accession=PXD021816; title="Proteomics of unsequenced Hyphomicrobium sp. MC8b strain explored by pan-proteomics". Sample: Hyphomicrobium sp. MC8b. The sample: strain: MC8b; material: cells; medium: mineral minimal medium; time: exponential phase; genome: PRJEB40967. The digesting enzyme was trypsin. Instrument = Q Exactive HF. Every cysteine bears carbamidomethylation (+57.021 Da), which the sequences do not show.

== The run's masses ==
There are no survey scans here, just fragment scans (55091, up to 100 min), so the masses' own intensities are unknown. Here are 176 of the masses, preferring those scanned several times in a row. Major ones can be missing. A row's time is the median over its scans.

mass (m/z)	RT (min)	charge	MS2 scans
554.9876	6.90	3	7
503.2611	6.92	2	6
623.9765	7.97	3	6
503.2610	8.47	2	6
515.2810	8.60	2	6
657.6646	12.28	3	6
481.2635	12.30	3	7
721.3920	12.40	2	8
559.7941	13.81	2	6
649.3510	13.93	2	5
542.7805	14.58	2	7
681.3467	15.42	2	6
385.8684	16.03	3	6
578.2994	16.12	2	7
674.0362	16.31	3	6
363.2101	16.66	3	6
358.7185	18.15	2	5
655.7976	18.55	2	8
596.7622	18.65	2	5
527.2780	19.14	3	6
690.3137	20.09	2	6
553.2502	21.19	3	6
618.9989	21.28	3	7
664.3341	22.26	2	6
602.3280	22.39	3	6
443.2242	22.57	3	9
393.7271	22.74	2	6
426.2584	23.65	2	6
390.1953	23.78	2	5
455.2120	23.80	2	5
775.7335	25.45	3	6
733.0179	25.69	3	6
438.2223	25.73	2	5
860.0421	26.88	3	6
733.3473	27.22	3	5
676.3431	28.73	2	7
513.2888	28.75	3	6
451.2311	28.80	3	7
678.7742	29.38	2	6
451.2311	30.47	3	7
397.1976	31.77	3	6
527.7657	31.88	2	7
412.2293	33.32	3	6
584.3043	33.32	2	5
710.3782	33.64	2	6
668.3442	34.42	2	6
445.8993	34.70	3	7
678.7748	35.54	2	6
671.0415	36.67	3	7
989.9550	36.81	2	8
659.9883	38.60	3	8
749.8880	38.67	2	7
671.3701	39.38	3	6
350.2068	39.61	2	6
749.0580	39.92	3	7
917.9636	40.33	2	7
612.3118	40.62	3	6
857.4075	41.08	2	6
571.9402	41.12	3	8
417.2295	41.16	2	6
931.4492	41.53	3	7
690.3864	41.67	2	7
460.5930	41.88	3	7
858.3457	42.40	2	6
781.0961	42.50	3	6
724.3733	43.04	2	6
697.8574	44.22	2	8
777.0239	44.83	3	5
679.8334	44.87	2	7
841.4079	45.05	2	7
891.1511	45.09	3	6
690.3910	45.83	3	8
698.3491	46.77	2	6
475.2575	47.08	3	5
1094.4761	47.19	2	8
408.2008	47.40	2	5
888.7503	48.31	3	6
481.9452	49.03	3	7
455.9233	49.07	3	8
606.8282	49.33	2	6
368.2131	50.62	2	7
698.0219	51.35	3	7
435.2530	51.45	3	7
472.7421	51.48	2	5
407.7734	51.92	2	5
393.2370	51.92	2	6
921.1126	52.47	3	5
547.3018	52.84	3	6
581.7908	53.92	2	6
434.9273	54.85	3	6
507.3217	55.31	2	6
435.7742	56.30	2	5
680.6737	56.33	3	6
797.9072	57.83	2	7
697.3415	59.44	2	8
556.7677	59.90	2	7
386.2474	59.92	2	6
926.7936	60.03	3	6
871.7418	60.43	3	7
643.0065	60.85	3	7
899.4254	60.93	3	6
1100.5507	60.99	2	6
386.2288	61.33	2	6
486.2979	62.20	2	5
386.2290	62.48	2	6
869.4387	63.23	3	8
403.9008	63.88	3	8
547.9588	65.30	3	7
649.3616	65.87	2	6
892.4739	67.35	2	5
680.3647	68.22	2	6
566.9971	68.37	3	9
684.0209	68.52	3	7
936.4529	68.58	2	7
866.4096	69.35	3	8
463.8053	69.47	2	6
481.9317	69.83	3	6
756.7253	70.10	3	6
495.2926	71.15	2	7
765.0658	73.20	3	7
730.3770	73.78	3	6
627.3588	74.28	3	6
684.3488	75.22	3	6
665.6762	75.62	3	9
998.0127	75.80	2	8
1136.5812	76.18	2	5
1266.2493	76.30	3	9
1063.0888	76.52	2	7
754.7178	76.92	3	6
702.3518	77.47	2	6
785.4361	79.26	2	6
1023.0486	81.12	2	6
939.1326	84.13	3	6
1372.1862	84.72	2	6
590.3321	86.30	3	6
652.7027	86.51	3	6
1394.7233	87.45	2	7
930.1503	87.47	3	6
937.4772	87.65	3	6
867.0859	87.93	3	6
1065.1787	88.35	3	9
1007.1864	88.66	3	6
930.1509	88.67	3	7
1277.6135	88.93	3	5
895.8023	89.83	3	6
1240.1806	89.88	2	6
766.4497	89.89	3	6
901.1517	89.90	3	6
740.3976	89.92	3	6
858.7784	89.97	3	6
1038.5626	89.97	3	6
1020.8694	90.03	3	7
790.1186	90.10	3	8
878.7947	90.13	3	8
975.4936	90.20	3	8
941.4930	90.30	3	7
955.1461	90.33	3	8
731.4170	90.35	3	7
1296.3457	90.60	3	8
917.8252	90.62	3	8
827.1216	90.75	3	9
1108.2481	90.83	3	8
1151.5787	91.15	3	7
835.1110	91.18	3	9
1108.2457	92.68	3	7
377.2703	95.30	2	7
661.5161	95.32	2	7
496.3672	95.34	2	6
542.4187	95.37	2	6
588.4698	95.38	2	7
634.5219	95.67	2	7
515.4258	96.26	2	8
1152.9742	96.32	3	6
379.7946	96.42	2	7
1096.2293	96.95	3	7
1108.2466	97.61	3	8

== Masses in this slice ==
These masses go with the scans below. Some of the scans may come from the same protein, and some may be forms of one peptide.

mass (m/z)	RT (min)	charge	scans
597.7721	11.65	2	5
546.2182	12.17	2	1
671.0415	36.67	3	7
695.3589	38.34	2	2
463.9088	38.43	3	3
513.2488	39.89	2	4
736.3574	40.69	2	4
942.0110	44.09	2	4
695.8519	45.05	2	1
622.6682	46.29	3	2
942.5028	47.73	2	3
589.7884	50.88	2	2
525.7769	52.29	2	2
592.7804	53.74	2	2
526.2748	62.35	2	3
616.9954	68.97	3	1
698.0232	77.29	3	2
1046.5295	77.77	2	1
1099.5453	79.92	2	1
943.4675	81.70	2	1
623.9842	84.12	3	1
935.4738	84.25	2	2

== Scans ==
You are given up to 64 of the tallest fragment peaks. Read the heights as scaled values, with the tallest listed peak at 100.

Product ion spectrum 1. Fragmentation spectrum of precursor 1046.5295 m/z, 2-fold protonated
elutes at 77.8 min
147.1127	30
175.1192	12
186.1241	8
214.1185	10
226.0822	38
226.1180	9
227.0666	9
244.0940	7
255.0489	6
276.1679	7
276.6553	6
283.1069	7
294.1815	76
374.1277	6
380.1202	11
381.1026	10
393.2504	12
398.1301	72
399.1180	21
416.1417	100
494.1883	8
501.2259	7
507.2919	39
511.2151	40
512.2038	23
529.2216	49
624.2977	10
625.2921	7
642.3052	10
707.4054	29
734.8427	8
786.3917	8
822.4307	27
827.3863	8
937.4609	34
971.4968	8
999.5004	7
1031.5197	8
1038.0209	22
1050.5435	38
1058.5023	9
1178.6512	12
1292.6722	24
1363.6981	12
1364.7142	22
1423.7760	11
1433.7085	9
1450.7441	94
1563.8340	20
Identified fragments: y1 +K (147.1127) | y2 +F (294.1815) | y3 +V (393.2504) | y4 +N (507.2919) | y6 +TV (707.4054) | y7 +D (822.4307) | y8 +D (937.4609) | y9 +L (1050.5435) | y10 +K (1178.6512) | y11 +N (1292.6722) | y12 +A (1363.6981) | y13 +S (1450.7441) | y14 +I (1563.8340) | b2 +EN (244.0940) | b4 +GD (416.1417) | b5 +L (529.2216) | b6 +I (642.3052) | y2-18 (276.1679) | y13-17 (1433.7085) | b2-18 (226.0822) | b2-17 (227.0666) | b3-18 (283.1069) | b4-18 (398.1301) | b4-17 (399.1180) | b5-18 (511.2151) | b5-17 (512.2038) | b6-18 (624.2977) | b6-17 (625.2921) | b14-18^2 (734.8427) | a5 (501.2259) | precursor-17^2 (1038.0209) | int. VN-28 (186.1241) | int. VN (214.1185)
First choice: ENGDLISANKLDDTVNVFK
Chance of being right: 0.99
Other contenders: none in contention
Protein: Methanol dehydrogenase (Cytochrome) large subunit apoprotein (SAMN04488557_2193, A0A1I7NHC5, Hyphomicrobium facile)

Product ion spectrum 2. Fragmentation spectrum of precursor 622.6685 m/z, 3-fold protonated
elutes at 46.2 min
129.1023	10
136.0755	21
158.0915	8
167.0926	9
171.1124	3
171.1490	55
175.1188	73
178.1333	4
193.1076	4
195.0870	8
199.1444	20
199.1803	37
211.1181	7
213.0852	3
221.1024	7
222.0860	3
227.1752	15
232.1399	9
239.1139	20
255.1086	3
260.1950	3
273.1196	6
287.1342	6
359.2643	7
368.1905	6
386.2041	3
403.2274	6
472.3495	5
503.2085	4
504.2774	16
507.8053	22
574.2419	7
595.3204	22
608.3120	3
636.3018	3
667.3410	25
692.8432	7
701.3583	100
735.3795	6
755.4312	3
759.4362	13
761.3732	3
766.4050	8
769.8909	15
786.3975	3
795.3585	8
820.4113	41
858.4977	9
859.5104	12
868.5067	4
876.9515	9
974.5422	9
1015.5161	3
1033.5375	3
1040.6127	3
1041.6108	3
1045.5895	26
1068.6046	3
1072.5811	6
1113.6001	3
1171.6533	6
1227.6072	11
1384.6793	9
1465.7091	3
Identified fragments: y1 +R (175.1188) | y3 +LD (403.2274) | y4 +T (504.2774) | y5 +Y (667.3410) | y6 +V (766.4050) | y9 +N[Ammonia-loss]GI (1033.5375) | y10^2 +R (595.3204) | y12^2 +PD (701.3583) | y13^2 +H (769.8909) | y14^2 +T (820.4113) | y15^2 +L (876.9515) | b2 +LL (227.1752) | y1-17 (158.0915) | y2-17 (273.1196) | y3-17 (386.2041) | y9-18 (1015.5161) | y12-17 (1384.6793) | y12-17^2 (692.8432) | y13-17^2 (761.3732) | a2 (199.1803) | int. GI (171.1124) | int. TH-28 (211.1181) | int. PD (213.0852) | int. TH-18 (221.1024) | int. TH (239.1139) | immonium Y (136.0755)
First choice: LLTHPDRN[Ammonia-loss]GIVYTLDR
Chance of being right: 0.70
Other contenders: none in contention
Protein: Methanol dehydrogenase (Cytochrome) large subunit apoprotein (SAMN04488557_2193, A0A1I7NHC5, Hyphomicrobium facile), if the peptide is right

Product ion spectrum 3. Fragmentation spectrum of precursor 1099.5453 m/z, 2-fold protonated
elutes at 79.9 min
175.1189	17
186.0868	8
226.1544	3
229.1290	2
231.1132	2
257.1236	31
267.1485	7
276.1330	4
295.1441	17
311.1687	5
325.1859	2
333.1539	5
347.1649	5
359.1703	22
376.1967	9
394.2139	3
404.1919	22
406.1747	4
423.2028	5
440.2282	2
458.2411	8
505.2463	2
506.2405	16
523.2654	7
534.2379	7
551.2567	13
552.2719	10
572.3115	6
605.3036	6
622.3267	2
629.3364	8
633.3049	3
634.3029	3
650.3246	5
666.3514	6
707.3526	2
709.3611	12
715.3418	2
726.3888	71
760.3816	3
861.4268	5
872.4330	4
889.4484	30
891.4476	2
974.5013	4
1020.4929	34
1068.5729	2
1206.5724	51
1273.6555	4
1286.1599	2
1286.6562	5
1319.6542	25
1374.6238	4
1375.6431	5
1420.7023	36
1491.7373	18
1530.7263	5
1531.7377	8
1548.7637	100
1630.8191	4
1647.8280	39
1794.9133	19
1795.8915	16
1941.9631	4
Identified fragments: y1 +R (175.1189) | y3 +GD (347.1649) | y5 +PK (572.3115) | y6 +G (629.3364) | y7 +P (726.3888) | y8 +Y (889.4484) | y9 +M (1020.4929) | y10 +W (1206.5724) | y11 +L (1319.6542) | y12 +T (1420.7023) | y13 +A (1491.7373) | y14 +G (1548.7637) | y15 +V (1647.8280) | y16 +F (1794.9133) | y17 +F (1941.9631) | b3 +AGQ (257.1236) | b4 +F (404.1919) | b5 +F (551.2567) | b6 +V (650.3246) | b7 +G (707.3526) | y7-17 (709.3611) | y8-17 (872.4330) | y14-17 (1531.7377) | y15-17 (1630.8191) | b5-17 (534.2379) | b6-17 (633.3049) | b8-18 (760.3816) | b9-18 (861.4268) | b10-18 (974.5013) | a3 (229.1290) | a4 (376.1967) | a5 (523.2654) | int. GQ (186.0868) | int. PK (226.1544) | int. FF-28 (267.1485) | int. QF (276.1330) | int. FF (295.1441) | int. GQF (333.1539) | int. FFV (394.2139) | int. QFF (423.2028)
First choice: AGQFFVGATLWMYPGPKGDR
Chance of being right: 0.99
Other contenders: none in contention
Protein: Methanol dehydrogenase (Cytochrome) large subunit apoprotein (SAMN04488557_2193, A0A1I7NHC5, Hyphomicrobium facile)

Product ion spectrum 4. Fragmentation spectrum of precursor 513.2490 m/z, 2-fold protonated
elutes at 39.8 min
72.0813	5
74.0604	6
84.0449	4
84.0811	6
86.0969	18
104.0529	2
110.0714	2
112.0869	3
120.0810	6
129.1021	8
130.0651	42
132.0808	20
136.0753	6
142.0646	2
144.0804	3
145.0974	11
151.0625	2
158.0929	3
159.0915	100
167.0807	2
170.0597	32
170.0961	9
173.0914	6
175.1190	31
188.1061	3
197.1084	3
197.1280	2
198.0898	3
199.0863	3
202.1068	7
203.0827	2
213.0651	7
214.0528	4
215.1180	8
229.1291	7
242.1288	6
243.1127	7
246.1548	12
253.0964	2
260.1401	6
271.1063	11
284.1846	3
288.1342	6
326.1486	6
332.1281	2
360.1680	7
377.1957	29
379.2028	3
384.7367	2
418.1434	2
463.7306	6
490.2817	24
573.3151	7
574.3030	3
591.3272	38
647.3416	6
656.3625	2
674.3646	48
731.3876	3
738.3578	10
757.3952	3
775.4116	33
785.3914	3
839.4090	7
Identified fragments: y1 +R (175.1190) | y2 +A (246.1548) | y3 +M (377.1957) | y4 +I (490.2817) | y5 +T (591.3272) | y6 +M[Oxidation] (738.3578) | y7 +T (839.4090) | b2 +WT (288.1342) | y1-17 (158.0929) | y2-17 (229.1291) | y3-17 (360.1680) | y5-18 (573.3151) | y5-17 (574.3030) | y6-64 (674.3646) | y7-64 (775.4116) | a2 (260.1401) | int. MA (203.0827) | immonium T (74.0604) | immonium L/I (86.0969) | immonium M (104.0529) | immonium R-17 (112.0869) | immonium W (159.0915)
First choice: WTM[Oxidation]TIMAR
Chance of being right: 0.99
Other contenders: none in contention
Protein: Methanol dehydrogenase (Cytochrome) large subunit apoprotein (SAMN04488557_2193, A0A1I7NHC5, Hyphomicrobium facile)

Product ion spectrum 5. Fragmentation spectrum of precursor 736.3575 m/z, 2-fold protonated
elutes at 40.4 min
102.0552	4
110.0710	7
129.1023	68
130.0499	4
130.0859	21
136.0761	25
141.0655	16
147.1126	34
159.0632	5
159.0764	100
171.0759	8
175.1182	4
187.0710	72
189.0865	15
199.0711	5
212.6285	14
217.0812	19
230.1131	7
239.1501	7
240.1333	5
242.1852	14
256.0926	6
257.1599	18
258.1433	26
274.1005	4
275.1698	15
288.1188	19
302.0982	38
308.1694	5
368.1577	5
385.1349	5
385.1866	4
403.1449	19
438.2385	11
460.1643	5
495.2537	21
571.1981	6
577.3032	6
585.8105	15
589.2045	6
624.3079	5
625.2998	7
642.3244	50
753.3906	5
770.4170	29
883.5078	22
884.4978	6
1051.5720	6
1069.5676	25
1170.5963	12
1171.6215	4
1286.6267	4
Identified fragments: y1 +K (147.1126) | y2 +Q (275.1698) | y3 +Y (438.2385) | y4 +G (495.2537) | y5 +F (642.3244) | y6 +K (770.4170) | y7 +L (883.5078) | y9 +GT[Formyl] (1069.5676) | y10^2 +T (585.8105) | b2 +DA (187.0710) | b3 +D (302.0982) | b4 +T (403.1449) | b5 +G (460.1643) | b6 +T[Formyl] (589.2045) | y1-18 (129.1023) | y1-17 (130.0859) | y2-18 (257.1599) | y2-17 (258.1433) | y5-17 (625.2998) | y6-17 (753.3906) | y10-17^2 (577.3032) | b4-18 (385.1349) | b6-18 (571.1981) | a2 (159.0764) | a3 (274.1005) | int. DT-28 (189.0865) | int. DT-18 (199.0711) | int. DT (217.0812) | int. LK (242.1852) | int. ADT (288.1188) | int. FGY (368.1577) | immonium Y (136.0761)
First choice: DADTGT[Formyl]LKFGYQK
Chance of being right: 0.90
Other contenders: none in contention
Protein: Methanol dehydrogenase (Cytochrome) large subunit apoprotein (SAMN04488557_2193, A0A1I7NHC5, Hyphomicrobium facile)

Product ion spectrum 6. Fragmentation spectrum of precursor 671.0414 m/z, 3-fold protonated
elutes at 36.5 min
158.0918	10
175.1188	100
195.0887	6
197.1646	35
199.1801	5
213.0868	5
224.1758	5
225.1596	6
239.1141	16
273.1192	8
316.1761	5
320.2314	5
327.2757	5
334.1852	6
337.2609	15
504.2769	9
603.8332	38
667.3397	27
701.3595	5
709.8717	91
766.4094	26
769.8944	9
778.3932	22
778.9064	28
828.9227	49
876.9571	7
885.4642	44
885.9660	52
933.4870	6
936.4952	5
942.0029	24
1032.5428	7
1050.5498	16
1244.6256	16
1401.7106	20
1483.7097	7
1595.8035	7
Identified fragments: y1 +R (175.1188) | y4 +TLD (504.2769) | y5 +Y (667.3397) | y6 +V (766.4094) | y9 +NGI (1050.5498) | y10^2 +R (603.8332) | y12^2 +PD (709.8717) | y13^2 +H (778.3932) | y14^2 +T (828.9227) | y15^2 +L (885.4642) | y16^2 +L (942.0029) | y1-17 (158.0918) | y2-17 (273.1192) | y9-18 (1032.5428) | y12-17 (1401.7106) | y12-17^2 (701.3595) | y13-17^2 (769.8944) | y15-17^2 (876.9571) | y16-17^2 (933.4870) | b2-18 (224.1758) | b2-17 (225.1596) | b3-18 (337.2609) | a3 (327.2757) | int. PD (213.0868) | int. TH (239.1141) | y15^2 isotope (885.9660)
First choice: KLLTHPDRNGIVYTLDR
Chance of being right: 0.99
Other contenders: none in contention
Protein: Methanol dehydrogenase (Cytochrome) large subunit apoprotein (SAMN04488557_2193, A0A1I7NHC5, Hyphomicrobium facile)

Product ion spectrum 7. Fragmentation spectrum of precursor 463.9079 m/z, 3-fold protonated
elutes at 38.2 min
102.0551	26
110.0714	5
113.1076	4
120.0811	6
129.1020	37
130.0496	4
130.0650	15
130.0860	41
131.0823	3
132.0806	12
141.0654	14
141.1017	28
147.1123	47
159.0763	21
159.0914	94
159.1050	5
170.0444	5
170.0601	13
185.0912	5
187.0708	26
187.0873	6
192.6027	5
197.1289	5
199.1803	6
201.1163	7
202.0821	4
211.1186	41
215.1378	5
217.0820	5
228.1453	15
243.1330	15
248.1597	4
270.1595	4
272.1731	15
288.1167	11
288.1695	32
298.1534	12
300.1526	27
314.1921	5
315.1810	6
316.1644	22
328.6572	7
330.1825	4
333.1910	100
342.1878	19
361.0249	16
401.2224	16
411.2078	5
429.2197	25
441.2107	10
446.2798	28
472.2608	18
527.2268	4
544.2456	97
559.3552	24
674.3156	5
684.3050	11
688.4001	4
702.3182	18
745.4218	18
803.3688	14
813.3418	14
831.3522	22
Identified fragments: y1 +K (147.1123) | y2 +W (333.1910) | y3 +L (446.2798) | y4 +L (559.3552) | y5 +E (688.4001) | y6 +G (745.4218) | b2 +AR (228.1453) | b3 +N (342.1878) | b4 +S (429.2197) | b5 +D (544.2456) | b7 +TG (702.3182) | b8 +E (831.3522) | y1-18 (129.1020) | y1-17 (130.0860) | y2-18 (315.1810) | y2-17 (316.1644) | b2-17 (211.1186) | b4-18 (411.2078) | b7-18 (684.3050) | b8-18 (813.3418) | a3 (314.1921) | a4 (401.2224) | a7 (674.3156) | int. TG-28 (131.0823) | int. TG-18 (141.0654) | int. TG (159.0763) | int. GE (187.0708) | int. NS (202.0821) | int. EL-28 (215.1378) | int. DT (217.0820) | int. EL (243.1330) | int. TGE (288.1167) | int. GEL (300.1526) | immonium E (102.0551) | immonium W (159.0914)
First choice: ARNSDTGELLWK
Chance of being right: 0.99
Other contenders: none in contention
Protein: Methanol dehydrogenase (Cytochrome) large subunit apoprotein (SAMN04488557_2193, A0A1I7NHC5, Hyphomicrobium facile)

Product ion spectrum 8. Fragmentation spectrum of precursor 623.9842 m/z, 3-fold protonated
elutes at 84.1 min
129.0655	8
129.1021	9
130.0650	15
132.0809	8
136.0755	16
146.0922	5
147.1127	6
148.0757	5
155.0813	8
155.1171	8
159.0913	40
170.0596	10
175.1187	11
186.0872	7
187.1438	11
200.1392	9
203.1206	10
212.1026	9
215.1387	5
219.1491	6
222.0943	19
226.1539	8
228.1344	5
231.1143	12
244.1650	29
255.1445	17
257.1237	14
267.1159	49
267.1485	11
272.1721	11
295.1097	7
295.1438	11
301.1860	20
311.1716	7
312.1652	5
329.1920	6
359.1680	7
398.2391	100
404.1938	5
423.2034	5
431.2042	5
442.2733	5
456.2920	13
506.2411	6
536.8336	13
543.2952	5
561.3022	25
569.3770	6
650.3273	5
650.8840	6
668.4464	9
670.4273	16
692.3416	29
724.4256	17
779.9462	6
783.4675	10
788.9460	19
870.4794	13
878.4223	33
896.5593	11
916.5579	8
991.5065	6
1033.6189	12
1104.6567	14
Compared with scan 3, the neutral mass is about 328.15 Da lighter. The peaks in common include that scan's b3, b4 and b6. Shifted by that mass: scan 3's y5 to 244.1650 (y2 here), y6 to 301.1860 (y3 here), y7 to 398.2391 (y4 here), y8 to 561.3022 (y5 here), y9 to 692.3416 (y6 here).
Identified fragments: y1 +K (147.1127) | y2 +P (244.1650) | y3 +G (301.1860) | y4 +P (398.2391) | y5 +Y (561.3022) | y6 +M (692.3416) | y7 +W (878.4223) | y8 +L (991.5065) | b2 +AG (129.0655) | b3 +Q (257.1237) | b4 +F (404.1938) | b6 +FV (650.3273) | y1-18 (129.1021) | y2-18 (226.1539) | y7-17^2 (431.2042) | int. PG (155.0813) | int. GQ (186.0872) | int. TL-28 (187.1438) | int. TL (215.1387) | int. VGA (228.1344) | int. FF-28 (267.1485) | int. FF (295.1438) | int. QFF (423.2034) | immonium Y (136.0755) | immonium W (159.0913)
First choice: AGQFFVGATLWMYPGPK
Chance of being right: 0.99
Other contenders: none in contention
Protein: Methanol dehydrogenase (Cytochrome) large subunit apoprotein (SAMN04488557_2193, A0A1I7NHC5, Hyphomicrobium facile)
Probable second peptide in the scan: MYEFLDRFVTIALPR, charge 3, m/z 624.34; its peaks: y1 (175.1187) | y2 (272.1721) | b2 (295.1097) | y4 (456.2920) | y5 (569.3770) | y6 (670.4273) | y8 (916.5579)

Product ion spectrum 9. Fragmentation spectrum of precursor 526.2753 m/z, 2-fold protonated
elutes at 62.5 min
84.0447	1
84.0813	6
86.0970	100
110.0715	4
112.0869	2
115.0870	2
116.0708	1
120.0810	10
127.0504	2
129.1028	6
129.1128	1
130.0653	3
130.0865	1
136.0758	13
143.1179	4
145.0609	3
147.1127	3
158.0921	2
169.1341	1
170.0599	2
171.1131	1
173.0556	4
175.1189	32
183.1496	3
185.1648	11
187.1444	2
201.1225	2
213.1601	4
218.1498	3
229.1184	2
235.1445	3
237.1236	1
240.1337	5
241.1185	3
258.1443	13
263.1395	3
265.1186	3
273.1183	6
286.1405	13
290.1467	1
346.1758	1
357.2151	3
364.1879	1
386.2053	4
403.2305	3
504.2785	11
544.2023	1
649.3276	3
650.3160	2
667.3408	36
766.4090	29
Against scan 6, the neutral mass is about 959.57 Da lighter. The peaks in common include that scan's y1, y4, y5 and y6.
Identified fragments: y1 +R (175.1189) | y2 +D (290.1467) | y3 +L (403.2305) | y4 +T (504.2785) | y5 +Y (667.3408) | y6 +V (766.4090) | b2 +N[Deamidated]G (173.0556) | b3 +I (286.1405) | b6 +VYT (649.3276) | y1-17 (158.0921) | y2-17 (273.1183) | y3-17 (386.2053) | y5-17 (650.3160) | a2 (145.0609) | a3 (258.1443) | int. GI-28 (143.1179) | int. GI (171.1131) | int. IV-28 (185.1648) | int. LD-28 (201.1225) | int. IV (213.1601) | int. LD (229.1184) | int. VY-28 (235.1445) | int. YT-28 (237.1236) | int. VY (263.1395) | int. YT (265.1186) | int. VYT-18 (346.1758) | int. VYT (364.1879) | immonium L/I (86.0970) | immonium R-17 (112.0869) | immonium R (129.1128) | immonium Y (136.0758)
First choice: N[Deamidated]GIVYTLDR
Chance of being right: 0.98
Other contenders: none in contention
Protein: Methanol dehydrogenase (Cytochrome) large subunit apoprotein (SAMN04488557_2193, A0A1I7NHC5, Hyphomicrobium facile)

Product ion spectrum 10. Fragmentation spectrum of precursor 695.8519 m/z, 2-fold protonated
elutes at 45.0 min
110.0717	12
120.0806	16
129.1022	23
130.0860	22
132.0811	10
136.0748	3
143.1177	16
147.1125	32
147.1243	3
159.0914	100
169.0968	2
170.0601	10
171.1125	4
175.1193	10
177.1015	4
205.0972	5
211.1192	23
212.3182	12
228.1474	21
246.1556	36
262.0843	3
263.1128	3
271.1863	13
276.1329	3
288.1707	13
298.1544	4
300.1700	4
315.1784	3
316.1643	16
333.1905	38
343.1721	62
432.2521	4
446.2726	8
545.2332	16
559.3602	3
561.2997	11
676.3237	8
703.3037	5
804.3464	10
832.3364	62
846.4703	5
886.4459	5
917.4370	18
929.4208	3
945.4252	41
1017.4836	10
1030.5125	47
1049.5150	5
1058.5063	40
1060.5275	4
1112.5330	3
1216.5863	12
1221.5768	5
Compared with scan 7, this peptide measures about 0.99 Da heavier. Shared peaks include that scan's b2, y1, y2, y3 and y4. Moved by the same mass: that scan's b3 to 343.1721, b5 to 545.2332, b7 to 703.3037, b8 to 832.3364.
Identified fragments: y1 +K (147.1125) | y2 +W (333.1905) | y3 +L (446.2726) | y4 +L (559.3602) | y7 +TGE (846.4703) | b2 +AR (228.1474) | b3 +N[Deamidated] (343.1721) | b5 +SD (545.2332) | b7 +TG (703.3037) | b8 +E (832.3364) | b9 +L (945.4252) | b10 +L (1058.5063) | y1-18 (129.1022) | y1-17 (130.0860) | y2-17 (316.1643) | y9-18 (1030.5125) | b2-17 (211.1192) | a3 (315.1784) | a8 (804.3464) | a9 (917.4370) | int. LW (300.1700) | immonium W (159.0914)
First choice: ARN[Deamidated]SDTGELLWK
Chance of being right: 0.95
Other contenders: none in contention
Protein: Methanol dehydrogenase (Cytochrome) large subunit apoprotein (SAMN04488557_2193, A0A1I7NHC5, Hyphomicrobium facile)

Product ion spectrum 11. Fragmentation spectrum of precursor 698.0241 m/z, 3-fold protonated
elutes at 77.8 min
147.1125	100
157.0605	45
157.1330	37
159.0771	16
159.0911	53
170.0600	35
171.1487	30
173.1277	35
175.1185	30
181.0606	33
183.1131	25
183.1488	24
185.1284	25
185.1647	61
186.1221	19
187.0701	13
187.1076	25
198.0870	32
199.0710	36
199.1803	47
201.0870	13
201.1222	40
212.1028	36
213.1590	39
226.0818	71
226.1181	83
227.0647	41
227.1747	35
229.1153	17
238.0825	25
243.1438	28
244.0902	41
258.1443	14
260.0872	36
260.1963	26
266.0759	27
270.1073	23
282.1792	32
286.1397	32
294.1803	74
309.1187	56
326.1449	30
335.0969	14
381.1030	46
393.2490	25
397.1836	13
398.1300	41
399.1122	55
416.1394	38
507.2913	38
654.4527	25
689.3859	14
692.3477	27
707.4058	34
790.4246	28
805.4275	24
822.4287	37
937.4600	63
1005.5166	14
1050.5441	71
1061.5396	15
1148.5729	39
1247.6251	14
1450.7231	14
Same neutral mass as scan 1, in a different charge state and at about the same time. Recurring here: that scan's y1, y2, y3, y4, y6, y7, y8 and y9.
Identified fragments: y1 +K (147.1125) | y2 +F (294.1803) | y3 +V (393.2490) | y4 +N (507.2913) | y6 +TV (707.4058) | y7 +D (822.4287) | y8 +D (937.4600) | y9 +L (1050.5441) | b2 +EN (244.0902) | b4 +GD (416.1394) | b2-18 (226.0818) | b2-17 (227.0647) | b4-18 (398.1300) | b4-17 (399.1122) | precursor-17^3 (692.3477) | int. GDL (286.1397)
First choice: ENGDLISANKLDDTVNVFK
Chance of being right: 0.99
Other contenders: none in contention
Protein: Methanol dehydrogenase (Cytochrome) large subunit apoprotein (SAMN04488557_2193, A0A1I7NHC5, Hyphomicrobium facile)

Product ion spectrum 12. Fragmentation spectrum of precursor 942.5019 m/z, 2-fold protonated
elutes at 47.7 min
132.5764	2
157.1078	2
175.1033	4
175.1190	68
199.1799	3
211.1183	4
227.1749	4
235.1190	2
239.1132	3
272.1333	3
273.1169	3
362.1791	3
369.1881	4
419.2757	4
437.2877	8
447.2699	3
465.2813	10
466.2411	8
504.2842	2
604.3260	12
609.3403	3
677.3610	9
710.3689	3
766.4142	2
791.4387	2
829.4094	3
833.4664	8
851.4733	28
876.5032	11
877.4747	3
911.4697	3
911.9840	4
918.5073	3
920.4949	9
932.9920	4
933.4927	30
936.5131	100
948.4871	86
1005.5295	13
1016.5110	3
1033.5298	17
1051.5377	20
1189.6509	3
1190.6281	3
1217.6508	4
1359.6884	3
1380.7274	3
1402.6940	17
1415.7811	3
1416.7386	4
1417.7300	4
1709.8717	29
Relative to scan 9, this peptide measures about 832.45 Da heavier. Recurring here: that scan's y1, y4 and y6. Shifted by that mass: that scan's b2 to 1005.5295 (b9 here).
Identified fragments: y1 +R (175.1190) | y4 +TLD (504.2842) | y6 +VY (766.4142) | y8 +GI (936.5131) | y9 +N[Deamidated] (1051.5377) | y10^2 +R (604.3260) | y12^2 +PD (710.3689) | y14^2 +TH (829.4094) | b2 +LL (227.1749) | b4 +TH (465.2813) | b6 +PD (677.3610) | b7 +R (833.4664) | b8 +N[Deamidated] (948.4871) | b9 +G (1005.5295) | b11 +IV (1217.6508) | b11^2 (609.3403) | b12 +Y (1380.7274) | b15 +TLD (1709.8717) | y1-18 (157.1078) | y2-18 (272.1333) | y2-17 (273.1169) | y8-18 (918.5073) | y9-18 (1033.5298) | y10-18 (1189.6509) | y10-17 (1190.6281) | y12-17 (1402.6940) | b4-18 (447.2699) | b8-17^2 (466.2411) | a2 (199.1799) | a4 (437.2877) | a8 (920.4949) | precursor-18^2 (933.4927) | int. TH-28 (211.1183) | int. HP (235.1190) | int. TH (239.1132) | int. PDR (369.1881)
First choice: LLTHPDRN[Deamidated]GIVYTLDR
Chance of being right: 0.99
Other contenders: none in contention
Protein: Methanol dehydrogenase (Cytochrome) large subunit apoprotein (SAMN04488557_2193, A0A1I7NHC5, Hyphomicrobium facile)

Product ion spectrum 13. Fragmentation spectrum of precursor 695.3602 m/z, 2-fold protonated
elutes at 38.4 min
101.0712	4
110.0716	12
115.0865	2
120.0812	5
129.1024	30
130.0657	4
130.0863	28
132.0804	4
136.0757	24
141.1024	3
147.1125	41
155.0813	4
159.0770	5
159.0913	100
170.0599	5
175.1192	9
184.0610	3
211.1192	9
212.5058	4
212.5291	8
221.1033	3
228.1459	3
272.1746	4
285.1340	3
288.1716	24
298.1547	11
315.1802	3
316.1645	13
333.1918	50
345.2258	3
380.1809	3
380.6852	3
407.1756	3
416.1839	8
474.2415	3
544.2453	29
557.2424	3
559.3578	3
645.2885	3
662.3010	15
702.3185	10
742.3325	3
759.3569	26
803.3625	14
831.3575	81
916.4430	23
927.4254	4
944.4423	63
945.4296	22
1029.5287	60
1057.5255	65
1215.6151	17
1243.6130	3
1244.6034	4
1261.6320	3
The same neutral mass as scan 7, in a different charge state and at about the same time. The peaks in common include scan 7's b2, b5, b7, b8, y1, y2 and y4.
Identified fragments: y1 +K (147.1125) | y2 +W (333.1918) | y4 +LL (559.3578) | b2 +AR (228.1459) | b5 +NSD (544.2453) | b6 +T (645.2885) | b7 +G (702.3185) | b8 +E (831.3575) | b8^2 (416.1839) | b9 +L (944.4423) | b10 +L (1057.5255) | b11 +W (1243.6130) | y1-18 (129.1024) | y1-17 (130.0863) | y2-18 (315.1802) | y2-17 (316.1645) | b2-17 (211.1192) | b8-18^2 (407.1756) | b9-17 (927.4254) | a8 (803.3625) | a9 (916.4430) | a10 (1029.5287) | a11 (1215.6151) | int. TG (159.0770) | immonium W (159.0913)
First choice: ARNSDTGELLWK
Chance of being right: 0.99
Other contenders: none in contention
Protein: Methanol dehydrogenase (Cytochrome) large subunit apoprotein (SAMN04488557_2193, A0A1I7NHC5, Hyphomicrobium facile)

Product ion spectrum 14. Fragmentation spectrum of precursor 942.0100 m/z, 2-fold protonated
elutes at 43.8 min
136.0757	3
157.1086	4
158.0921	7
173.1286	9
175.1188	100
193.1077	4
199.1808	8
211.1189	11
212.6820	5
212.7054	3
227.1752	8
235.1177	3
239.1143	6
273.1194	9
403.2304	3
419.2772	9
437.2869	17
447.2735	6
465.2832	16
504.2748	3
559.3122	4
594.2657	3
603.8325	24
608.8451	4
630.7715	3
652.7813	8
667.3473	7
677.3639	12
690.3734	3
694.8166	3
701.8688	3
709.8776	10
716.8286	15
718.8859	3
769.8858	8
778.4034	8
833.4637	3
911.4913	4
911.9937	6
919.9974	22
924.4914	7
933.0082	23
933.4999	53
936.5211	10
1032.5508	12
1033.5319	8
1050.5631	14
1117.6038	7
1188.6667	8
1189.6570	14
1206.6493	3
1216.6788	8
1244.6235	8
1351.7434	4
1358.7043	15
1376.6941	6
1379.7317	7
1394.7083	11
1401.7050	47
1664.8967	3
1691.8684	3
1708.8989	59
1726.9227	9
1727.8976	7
Against scan 12, this peptide measures about 0.98 Da lighter. The peaks in common include scan 12's b2, b4, b6, b7, y1, y4 and y8. Moved by the same mass, divided by the ion's charge: that scan's b11 to 1216.6788, b11^2 to 608.8451, b12 to 1379.7317, b15 to 1708.8989, y9 to 1050.5631.
Identified fragments: y1 +R (175.1188) | y3 +LD (403.2304) | y4 +T (504.2748) | y5 +Y (667.3473) | y8 +GIV (936.5211) | y9 +N (1050.5631) | y10 +R (1206.6493) | y10^2 (603.8325) | y12^2 +PD (709.8776) | y13^2 +H (778.4034) | b2 +LL (227.1752) | b4 +TH (465.2832) | b6 +PD (677.3639) | b7 +R (833.4637) | b10 +NGI (1117.6038) | b10^2 (559.3122) | b11 +V (1216.6788) | b11^2 (608.8451) | b12 +Y (1379.7317) | b12^2 (690.3734) | b15 +TLD (1708.8989) | y1-18 (157.1086) | y1-17 (158.0921) | y2-17 (273.1194) | y9-18 (1032.5508) | y9-17 (1033.5319) | y10-18 (1188.6667) | y12-17 (1401.7050) | y13-17^2 (769.8858) | b4-18 (447.2735) | b15-17 (1691.8684) | a2 (199.1808) | a4 (437.2869) | a12 (1351.7434) | precursor-18^2 (933.0082) | precursor-17^2 (933.4999) | int. TH-28 (211.1189) | int. HP (235.1177) | int. TH (239.1143) | immonium Y (136.0757)
First choice: LLTHPDRNGIVYTLDR
Chance of being right: 0.99
Other contenders: none in contention
Protein: Methanol dehydrogenase (Cytochrome) large subunit apoprotein (SAMN04488557_2193, A0A1I7NHC5, Hyphomicrobium facile)

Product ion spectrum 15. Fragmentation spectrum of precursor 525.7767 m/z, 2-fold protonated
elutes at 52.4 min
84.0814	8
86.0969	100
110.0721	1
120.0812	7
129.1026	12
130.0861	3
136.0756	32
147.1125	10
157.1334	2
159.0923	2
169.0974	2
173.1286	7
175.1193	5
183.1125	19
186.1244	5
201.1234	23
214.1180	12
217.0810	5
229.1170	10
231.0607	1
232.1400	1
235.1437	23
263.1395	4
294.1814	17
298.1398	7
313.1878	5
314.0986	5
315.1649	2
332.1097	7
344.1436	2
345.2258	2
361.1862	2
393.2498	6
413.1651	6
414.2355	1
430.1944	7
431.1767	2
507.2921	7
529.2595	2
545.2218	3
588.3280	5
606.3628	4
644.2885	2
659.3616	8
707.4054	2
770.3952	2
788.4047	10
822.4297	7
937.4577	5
Compared with scan 1, the neutral mass is about 1041.51 Da lighter. Shared peaks include scan 1's y1, y2, y3, y4, y6, y7 and y8.
Identified fragments: y1 +K (147.1125) | y2 +F (294.1814) | y3 +V (393.2498) | y4 +N (507.2921) | y5 +V (606.3628) | y6 +T (707.4054) | y7 +D (822.4297) | y8 +D (937.4577) | b2 +LD (229.1170) | b3 +D (344.1436) | y1-18 (129.1026) | y1-17 (130.0861) | a2 (201.1234) | int. VN-28 (186.1244) | int. VN (214.1180) | int. DT (217.0810) | int. DD (231.0607) | int. VNV (313.1878) | int. DDT-18 (314.0986) | int. TVN (315.1649) | int. DDT (332.1097) | int. NVF (361.1862) | int. TVNV (414.2355) | int. DTVN (430.1944) | int. DDTV (431.1767) | immonium K-17 (84.0814) | immonium L/I (86.0969) | immonium F (120.0812)
First choice: LDDTVNVFK
Chance of being right: 0.99
Other contenders: none in contention
Protein: Methanol dehydrogenase (Cytochrome) large subunit apoprotein (SAMN04488557_2193, A0A1I7NHC5, Hyphomicrobium facile)

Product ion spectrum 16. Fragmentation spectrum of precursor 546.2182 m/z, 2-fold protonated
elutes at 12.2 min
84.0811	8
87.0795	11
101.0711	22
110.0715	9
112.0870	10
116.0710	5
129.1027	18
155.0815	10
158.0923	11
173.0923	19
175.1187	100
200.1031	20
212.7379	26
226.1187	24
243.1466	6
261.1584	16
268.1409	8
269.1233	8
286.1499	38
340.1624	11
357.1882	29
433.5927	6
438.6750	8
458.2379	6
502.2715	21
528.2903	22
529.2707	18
Identified fragments: no ion series assigned
First choice: unidentified

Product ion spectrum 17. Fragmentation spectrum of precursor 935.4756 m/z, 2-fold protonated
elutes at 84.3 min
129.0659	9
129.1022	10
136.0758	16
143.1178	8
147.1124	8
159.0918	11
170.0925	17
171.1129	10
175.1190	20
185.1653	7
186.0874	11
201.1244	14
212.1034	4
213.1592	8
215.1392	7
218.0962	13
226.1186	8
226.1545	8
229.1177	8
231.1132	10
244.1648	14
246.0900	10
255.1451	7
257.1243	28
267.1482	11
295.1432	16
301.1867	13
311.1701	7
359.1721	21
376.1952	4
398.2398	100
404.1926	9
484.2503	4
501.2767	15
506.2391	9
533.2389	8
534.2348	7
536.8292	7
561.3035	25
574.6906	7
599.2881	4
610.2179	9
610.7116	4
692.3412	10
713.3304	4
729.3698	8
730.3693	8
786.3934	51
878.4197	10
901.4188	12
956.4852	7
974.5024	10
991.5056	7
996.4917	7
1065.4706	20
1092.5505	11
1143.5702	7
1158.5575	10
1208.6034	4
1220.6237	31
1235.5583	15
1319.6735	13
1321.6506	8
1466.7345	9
The same neutral mass as scan 8, in a different charge state and at about the same time. The peaks in common include that scan's y1, y2, y3, y4, y5, y6, y7 and y8.
Identified fragments: y1 +K (147.1124) | y2 +P (244.1648) | y3 +G (301.1867) | y4 +P (398.2398) | y5 +Y (561.3035) | y6 +M (692.3412) | y7 +W (878.4197) | y8 +L (991.5056) | y9 +T (1092.5505) | y11 +GA (1220.6237) | y12 +V (1319.6735) | y13 +F (1466.7345) | b2 +AG (129.0659) | b3 +Q (257.1243) | b4 +F (404.1926) | y1-18 (129.1022) | y2-18 (226.1545) | b5-17 (534.2348) | b10-18 (974.5024) | a4 (376.1952) | int. GQ (186.0874) | int. TL (215.1392) | int. FF-28 (267.1482) | int. FF (295.1432) | immonium Y (136.0758) | immonium W (159.0918)
First choice: AGQFFVGATLWMYPGPK
Chance of being right: 0.99
Other contenders: none in contention
Protein: Methanol dehydrogenase (Cytochrome) large subunit apoprotein (SAMN04488557_2193, A0A1I7NHC5, Hyphomicrobium facile)

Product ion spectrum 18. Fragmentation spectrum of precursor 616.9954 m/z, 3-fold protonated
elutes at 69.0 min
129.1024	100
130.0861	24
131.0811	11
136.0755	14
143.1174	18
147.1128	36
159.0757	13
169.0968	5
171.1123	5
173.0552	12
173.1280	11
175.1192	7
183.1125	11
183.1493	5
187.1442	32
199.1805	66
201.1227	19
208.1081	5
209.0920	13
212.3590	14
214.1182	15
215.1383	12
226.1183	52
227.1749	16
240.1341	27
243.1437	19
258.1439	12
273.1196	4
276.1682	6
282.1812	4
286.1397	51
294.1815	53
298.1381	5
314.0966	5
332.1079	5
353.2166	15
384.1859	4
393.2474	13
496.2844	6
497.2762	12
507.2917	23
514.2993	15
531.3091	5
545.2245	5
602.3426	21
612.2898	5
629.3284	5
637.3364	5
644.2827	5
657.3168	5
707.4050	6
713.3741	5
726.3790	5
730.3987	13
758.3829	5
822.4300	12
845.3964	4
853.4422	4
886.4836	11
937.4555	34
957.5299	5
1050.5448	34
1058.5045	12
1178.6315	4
Compared with scan 1, the neutral mass is about 243.08 Da lighter. Shared peaks include scan 1's y2, y3, y4, y6, y7, y8, y9 and y10. Moved by the same mass: scan 1's b4 to 173.0552 (b2 here), b5 to 286.1397 (b3 here).
Identified fragments: y1 +K (147.1128) | y2 +F (294.1815) | y3 +V (393.2474) | y4 +N (507.2917) | y6 +TV (707.4050) | y7 +D (822.4300) | y8 +D (937.4555) | y9 +L (1050.5448) | y10 +K (1178.6315) | b2 +GD (173.0552) | b3 +L (286.1397) | y1-18 (129.1024) | y1-17 (130.0861) | y2-18 (276.1682) | a3 (258.1439) | int. SAN (273.1196) | int. DDT-18 (314.0966) | int. DDT (332.1079)
First choice: GDLISANKLDDTVNVFK
Chance of being right: 0.99
Other contenders: none in contention
Protein: Methanol dehydrogenase (Cytochrome) large subunit apoprotein (SAMN04488557_2193, A0A1I7NHC5, Hyphomicrobium facile)

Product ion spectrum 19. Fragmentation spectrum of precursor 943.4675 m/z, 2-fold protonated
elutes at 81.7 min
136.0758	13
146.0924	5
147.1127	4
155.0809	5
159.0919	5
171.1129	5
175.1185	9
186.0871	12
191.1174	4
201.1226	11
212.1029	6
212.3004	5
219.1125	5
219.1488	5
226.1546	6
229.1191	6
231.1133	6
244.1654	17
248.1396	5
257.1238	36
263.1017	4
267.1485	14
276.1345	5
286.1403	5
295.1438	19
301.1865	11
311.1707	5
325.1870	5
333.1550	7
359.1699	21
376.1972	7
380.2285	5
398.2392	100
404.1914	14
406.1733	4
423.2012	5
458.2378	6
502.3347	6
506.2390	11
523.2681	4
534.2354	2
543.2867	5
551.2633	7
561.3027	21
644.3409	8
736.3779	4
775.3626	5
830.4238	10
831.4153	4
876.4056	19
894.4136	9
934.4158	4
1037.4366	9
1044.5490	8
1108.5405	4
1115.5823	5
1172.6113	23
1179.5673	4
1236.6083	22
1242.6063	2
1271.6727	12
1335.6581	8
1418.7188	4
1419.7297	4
Relative to scan 17, the neutral mass is about 15.98 Da heavier. The peaks in common include that scan's b3, b4, y1, y2, y3, y4 and y5. Shifted by that mass: scan 17's y7 to 894.4136, y9 to 1108.5405, y11 to 1236.6083.
Identified fragments: y1 +K (147.1127) | y2 +P (244.1654) | y3 +G (301.1865) | y4 +P (398.2392) | y5 +Y (561.3027) | y7 +WM[Oxidation] (894.4136) | y9 +TL (1108.5405) | y11 +GA (1236.6083) | b3 +AGQ (257.1238) | b4 +F (404.1914) | b5 +F (551.2633) | y2-18 (226.1546) | y4-18 (380.2285) | y6-64 (644.3409) | y7-64 (830.4238) | y9-64 (1044.5490) | y10-64 (1115.5823) | y11-64 (1172.6113) | y12-64 (1271.6727) | b5-17 (534.2354) | a4 (376.1972) | a5 (523.2681) | int. PG (155.0809) | int. GQ (186.0871) | int. QF-28 (248.1396) | int. FF-28 (267.1485) | int. QF (276.1345) | int. FF (295.1438) | int. GQF (333.1550) | int. QFF (423.2012) | immonium Y (136.0758) | immonium W (159.0919)
First choice: AGQFFVGATLWM[Oxidation]YPGPK
Chance of being right: 0.98
Other contenders: none in contention
Protein: Methanol dehydrogenase (Cytochrome) large subunit apoprotein (SAMN04488557_2193, A0A1I7NHC5, Hyphomicrobium facile)

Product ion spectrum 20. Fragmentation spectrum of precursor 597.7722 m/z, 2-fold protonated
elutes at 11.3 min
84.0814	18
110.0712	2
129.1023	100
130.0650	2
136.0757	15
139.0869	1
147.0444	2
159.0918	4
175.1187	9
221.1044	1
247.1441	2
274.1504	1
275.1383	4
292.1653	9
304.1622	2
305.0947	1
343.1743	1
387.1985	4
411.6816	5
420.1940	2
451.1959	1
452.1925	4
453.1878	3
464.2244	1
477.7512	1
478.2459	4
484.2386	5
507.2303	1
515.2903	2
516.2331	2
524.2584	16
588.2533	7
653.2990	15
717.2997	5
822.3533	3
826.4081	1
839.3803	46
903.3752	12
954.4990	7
Identified fragments: y1 +R (175.1187) | y2 +E (304.1622) | y3 +M[Oxidation] (451.1959) | y4 +H (588.2533) | y5 +E (717.2997) | y6 +W (903.3752) | y6^2 (452.1925) | y7^2 +K (516.2331) | b2 +YK (292.1653) | b3 +W (478.2459) | y3-64 (387.1985) | y4-64 (524.2584) | y5-64 (653.2990) | y6-64 (839.3803) | y6-64^2 (420.1940) | y7-64^2 (484.2386) | y7-18^2 (507.2303) | b2-18 (274.1504) | b2-17 (275.1383) | int. WEH (453.1878) | immonium K-17 (84.0814) | immonium H (110.0712) | immonium Y (136.0757) | immonium W (159.0918)
First choice: YKWEHM[Oxidation]ER
Chance of being right: 0.99
Other contenders: none in contention
Protein: Methanol dehydrogenase (Cytochrome) large subunit apoprotein (SAMN04488557_2193, A0A1I7NHC5, Hyphomicrobium facile)

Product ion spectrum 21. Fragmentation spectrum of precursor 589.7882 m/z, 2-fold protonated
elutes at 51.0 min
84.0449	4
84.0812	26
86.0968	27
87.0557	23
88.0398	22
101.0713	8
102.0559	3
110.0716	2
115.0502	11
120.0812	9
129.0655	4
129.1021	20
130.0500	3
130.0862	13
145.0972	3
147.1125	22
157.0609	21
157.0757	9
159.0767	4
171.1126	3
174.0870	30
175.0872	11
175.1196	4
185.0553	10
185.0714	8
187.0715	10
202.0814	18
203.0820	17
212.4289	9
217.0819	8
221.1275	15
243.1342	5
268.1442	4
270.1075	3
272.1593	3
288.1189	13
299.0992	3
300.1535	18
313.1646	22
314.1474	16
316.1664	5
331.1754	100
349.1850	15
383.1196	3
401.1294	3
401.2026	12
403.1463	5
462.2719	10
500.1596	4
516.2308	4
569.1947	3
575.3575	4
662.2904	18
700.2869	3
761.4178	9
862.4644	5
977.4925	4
Identified fragments: y1 +K (147.1125) | y2 +W[Oxidation] (349.1850) | y3 +L (462.2719) | y4 +L (575.3575) | y6 +GE (761.4178) | y7 +T (862.4644) | y8 +D (977.4925) | b2 +NS (202.0814) | y1-18 (129.1021) | y1-17 (130.0862) | y2-18 (331.1754) | b2-17 (185.0553) | b3-18 (299.0992) | b4-17 (401.1294) | a1 (87.0557) | a2 (174.0870) | int. TGE-18 (270.1075) | int. TGE (288.1189) | int. GEL (300.1535) | int. TGEL (401.2026) | int. DTGE (403.1463) | immonium E-18 (84.0449) | immonium K-17 (84.0812) | immonium L/I (86.0968) | immonium D (88.0398) | immonium E (102.0559)
First choice: NSDTGELLW[Oxidation]K
Chance of being right: 0.90
Other contenders: none in contention
Protein: Methanol dehydrogenase (Cytochrome) large subunit apoprotein (SAMN04488557_2193, A0A1I7NHC5, Hyphomicrobium facile)

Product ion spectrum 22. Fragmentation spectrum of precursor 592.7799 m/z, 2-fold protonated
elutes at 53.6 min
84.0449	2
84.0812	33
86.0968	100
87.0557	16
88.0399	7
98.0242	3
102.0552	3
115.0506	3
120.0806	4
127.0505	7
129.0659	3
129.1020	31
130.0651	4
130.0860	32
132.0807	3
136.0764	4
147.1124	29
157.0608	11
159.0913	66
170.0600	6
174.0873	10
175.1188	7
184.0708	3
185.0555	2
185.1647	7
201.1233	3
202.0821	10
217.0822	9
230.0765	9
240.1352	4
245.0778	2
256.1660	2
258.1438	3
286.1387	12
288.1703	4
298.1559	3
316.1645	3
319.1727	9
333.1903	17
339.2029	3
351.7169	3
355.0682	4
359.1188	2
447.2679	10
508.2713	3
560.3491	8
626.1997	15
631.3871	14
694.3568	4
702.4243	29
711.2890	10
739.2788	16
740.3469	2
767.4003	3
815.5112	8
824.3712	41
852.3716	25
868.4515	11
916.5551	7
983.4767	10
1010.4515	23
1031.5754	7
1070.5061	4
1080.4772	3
Against scan 21, the neutral mass is about 5.98 Da heavier. The peaks in common include that scan's b2 and y1. Moved by the same mass: scan 21's y6 to 767.4003, y7 to 868.4515, y8 to 983.4767.
Identified fragments: y1 +K (147.1124) | y2 +W (333.1903) | y6 (767.4003) | y7 +T (868.4515) | y8 +D (983.4767) | y9 +S (1070.5061) | b2 +NS (202.0821) | b6 (626.1997) | b7 +L (739.2788) | b8 +L (852.3716) | y1-18 (129.1020) | y1-17 (130.0860) | y2-17 (316.1645) | b2-18 (184.0708) | b2-17 (185.0555) | a1 (87.0557) | a2 (174.0873) | a7 (711.2890) | a8 (824.3712) | int. DT (217.0822) | immonium K-17 (84.0812) | immonium L/I (86.0968) | immonium D (88.0399) | immonium W (159.0913)
First choice: NSDTGELLWK plus a sodium ion in place of a proton (+21.982 Da), site not determined
Chance of being right: 0.90
Other contenders: none in contention
Protein: Methanol dehydrogenase (Cytochrome) large subunit apoprotein (SAMN04488557_2193, A0A1I7NHC5, Hyphomicrobium facile)

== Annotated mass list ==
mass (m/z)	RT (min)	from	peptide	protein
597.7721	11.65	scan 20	YKWEHM[Oxidation]ER	Methanol dehydrogenase (Cytochrome) large subunit apoprotein (A0A1I7NHC5)
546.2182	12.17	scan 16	unknown	-
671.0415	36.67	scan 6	KLLTHPDRNGIVYTLDR	Methanol dehydrogenase (Cytochrome) large subunit apoprotein (A0A1I7NHC5)
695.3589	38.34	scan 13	ARNSDTGELLWK	Methanol dehydrogenase (Cytochrome) large subunit apoprotein (A0A1I7NHC5)
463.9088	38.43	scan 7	ARNSDTGELLWK	Methanol dehydrogenase (Cytochrome) large subunit apoprotein (A0A1I7NHC5)
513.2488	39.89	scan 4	WTM[Oxidation]TIMAR	Methanol dehydrogenase (Cytochrome) large subunit apoprotein (A0A1I7NHC5)
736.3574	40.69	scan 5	DADTGT[Formyl]LKFGYQK	Methanol dehydrogenase (Cytochrome) large subunit apoprotein (A0A1I7NHC5)
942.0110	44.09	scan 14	LLTHPDRNGIVYTLDR	Methanol dehydrogenase (Cytochrome) large subunit apoprotein (A0A1I7NHC5)
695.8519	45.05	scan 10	ARN[Deamidated]SDTGELLWK	Methanol dehydrogenase (Cytochrome) large subunit apoprotein (A0A1I7NHC5)
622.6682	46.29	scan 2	LLTHPDRN[Ammonia-loss]GIVYTLDR (uncertain)	Methanol dehydrogenase (Cytochrome) large subunit apoprotein (A0A1I7NHC5), if the peptide is right
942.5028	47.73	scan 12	LLTHPDRN[Deamidated]GIVYTLDR	Methanol dehydrogenase (Cytochrome) large subunit apoprotein (A0A1I7NHC5)
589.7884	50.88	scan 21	NSDTGELLW[Oxidation]K	Methanol dehydrogenase (Cytochrome) large subunit apoprotein (A0A1I7NHC5)
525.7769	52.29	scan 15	LDDTVNVFK	Methanol dehydrogenase (Cytochrome) large subunit apoprotein (A0A1I7NHC5)
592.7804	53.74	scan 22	NSDTGELLWK with a sodium ion in place of a proton (+21.982 Da); the site is not settled	Methanol dehydrogenase (Cytochrome) large subunit apoprotein (A0A1I7NHC5)
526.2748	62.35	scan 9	N[Deamidated]GIVYTLDR	Methanol dehydrogenase (Cytochrome) large subunit apoprotein (A0A1I7NHC5)
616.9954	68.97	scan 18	GDLISANKLDDTVNVFK	Methanol dehydrogenase (Cytochrome) large subunit apoprotein (A0A1I7NHC5)
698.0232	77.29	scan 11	ENGDLISANKLDDTVNVFK	Methanol dehydrogenase (Cytochrome) large subunit apoprotein (A0A1I7NHC5)
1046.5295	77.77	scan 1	ENGDLISANKLDDTVNVFK	Methanol dehydrogenase (Cytochrome) large subunit apoprotein (A0A1I7NHC5)
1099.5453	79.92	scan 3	AGQFFVGATLWMYPGPKGDR	Methanol dehydrogenase (Cytochrome) large subunit apoprotein (A0A1I7NHC5)
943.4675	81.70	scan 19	AGQFFVGATLWM[Oxidation]YPGPK	Methanol dehydrogenase (Cytochrome) large subunit apoprotein (A0A1I7NHC5)
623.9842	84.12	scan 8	AGQFFVGATLWMYPGPK	Methanol dehydrogenase (Cytochrome) large subunit apoprotein (A0A1I7NHC5)
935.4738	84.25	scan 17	AGQFFVGATLWMYPGPK	Methanol dehydrogenase (Cytochrome) large subunit apoprotein (A0A1I7NHC5)

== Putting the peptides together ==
- Scans 1, 3, 4, 5, 6, 7, 8, 9, 10, 11, 12, 13, 14, 15, 17, 18, 19, 20, 21 and 22: 13 peptides of Methanol dehydrogenase (Cytochrome) large subunit apoprotein (SAMN04488557_2193, A0A1I7NHC5, Hyphomicrobium facile). These scans cover residues 308-328, 356-391, 459-478, 497-504 and 530-541 of its 629 residues. Scan 2 may belong here too.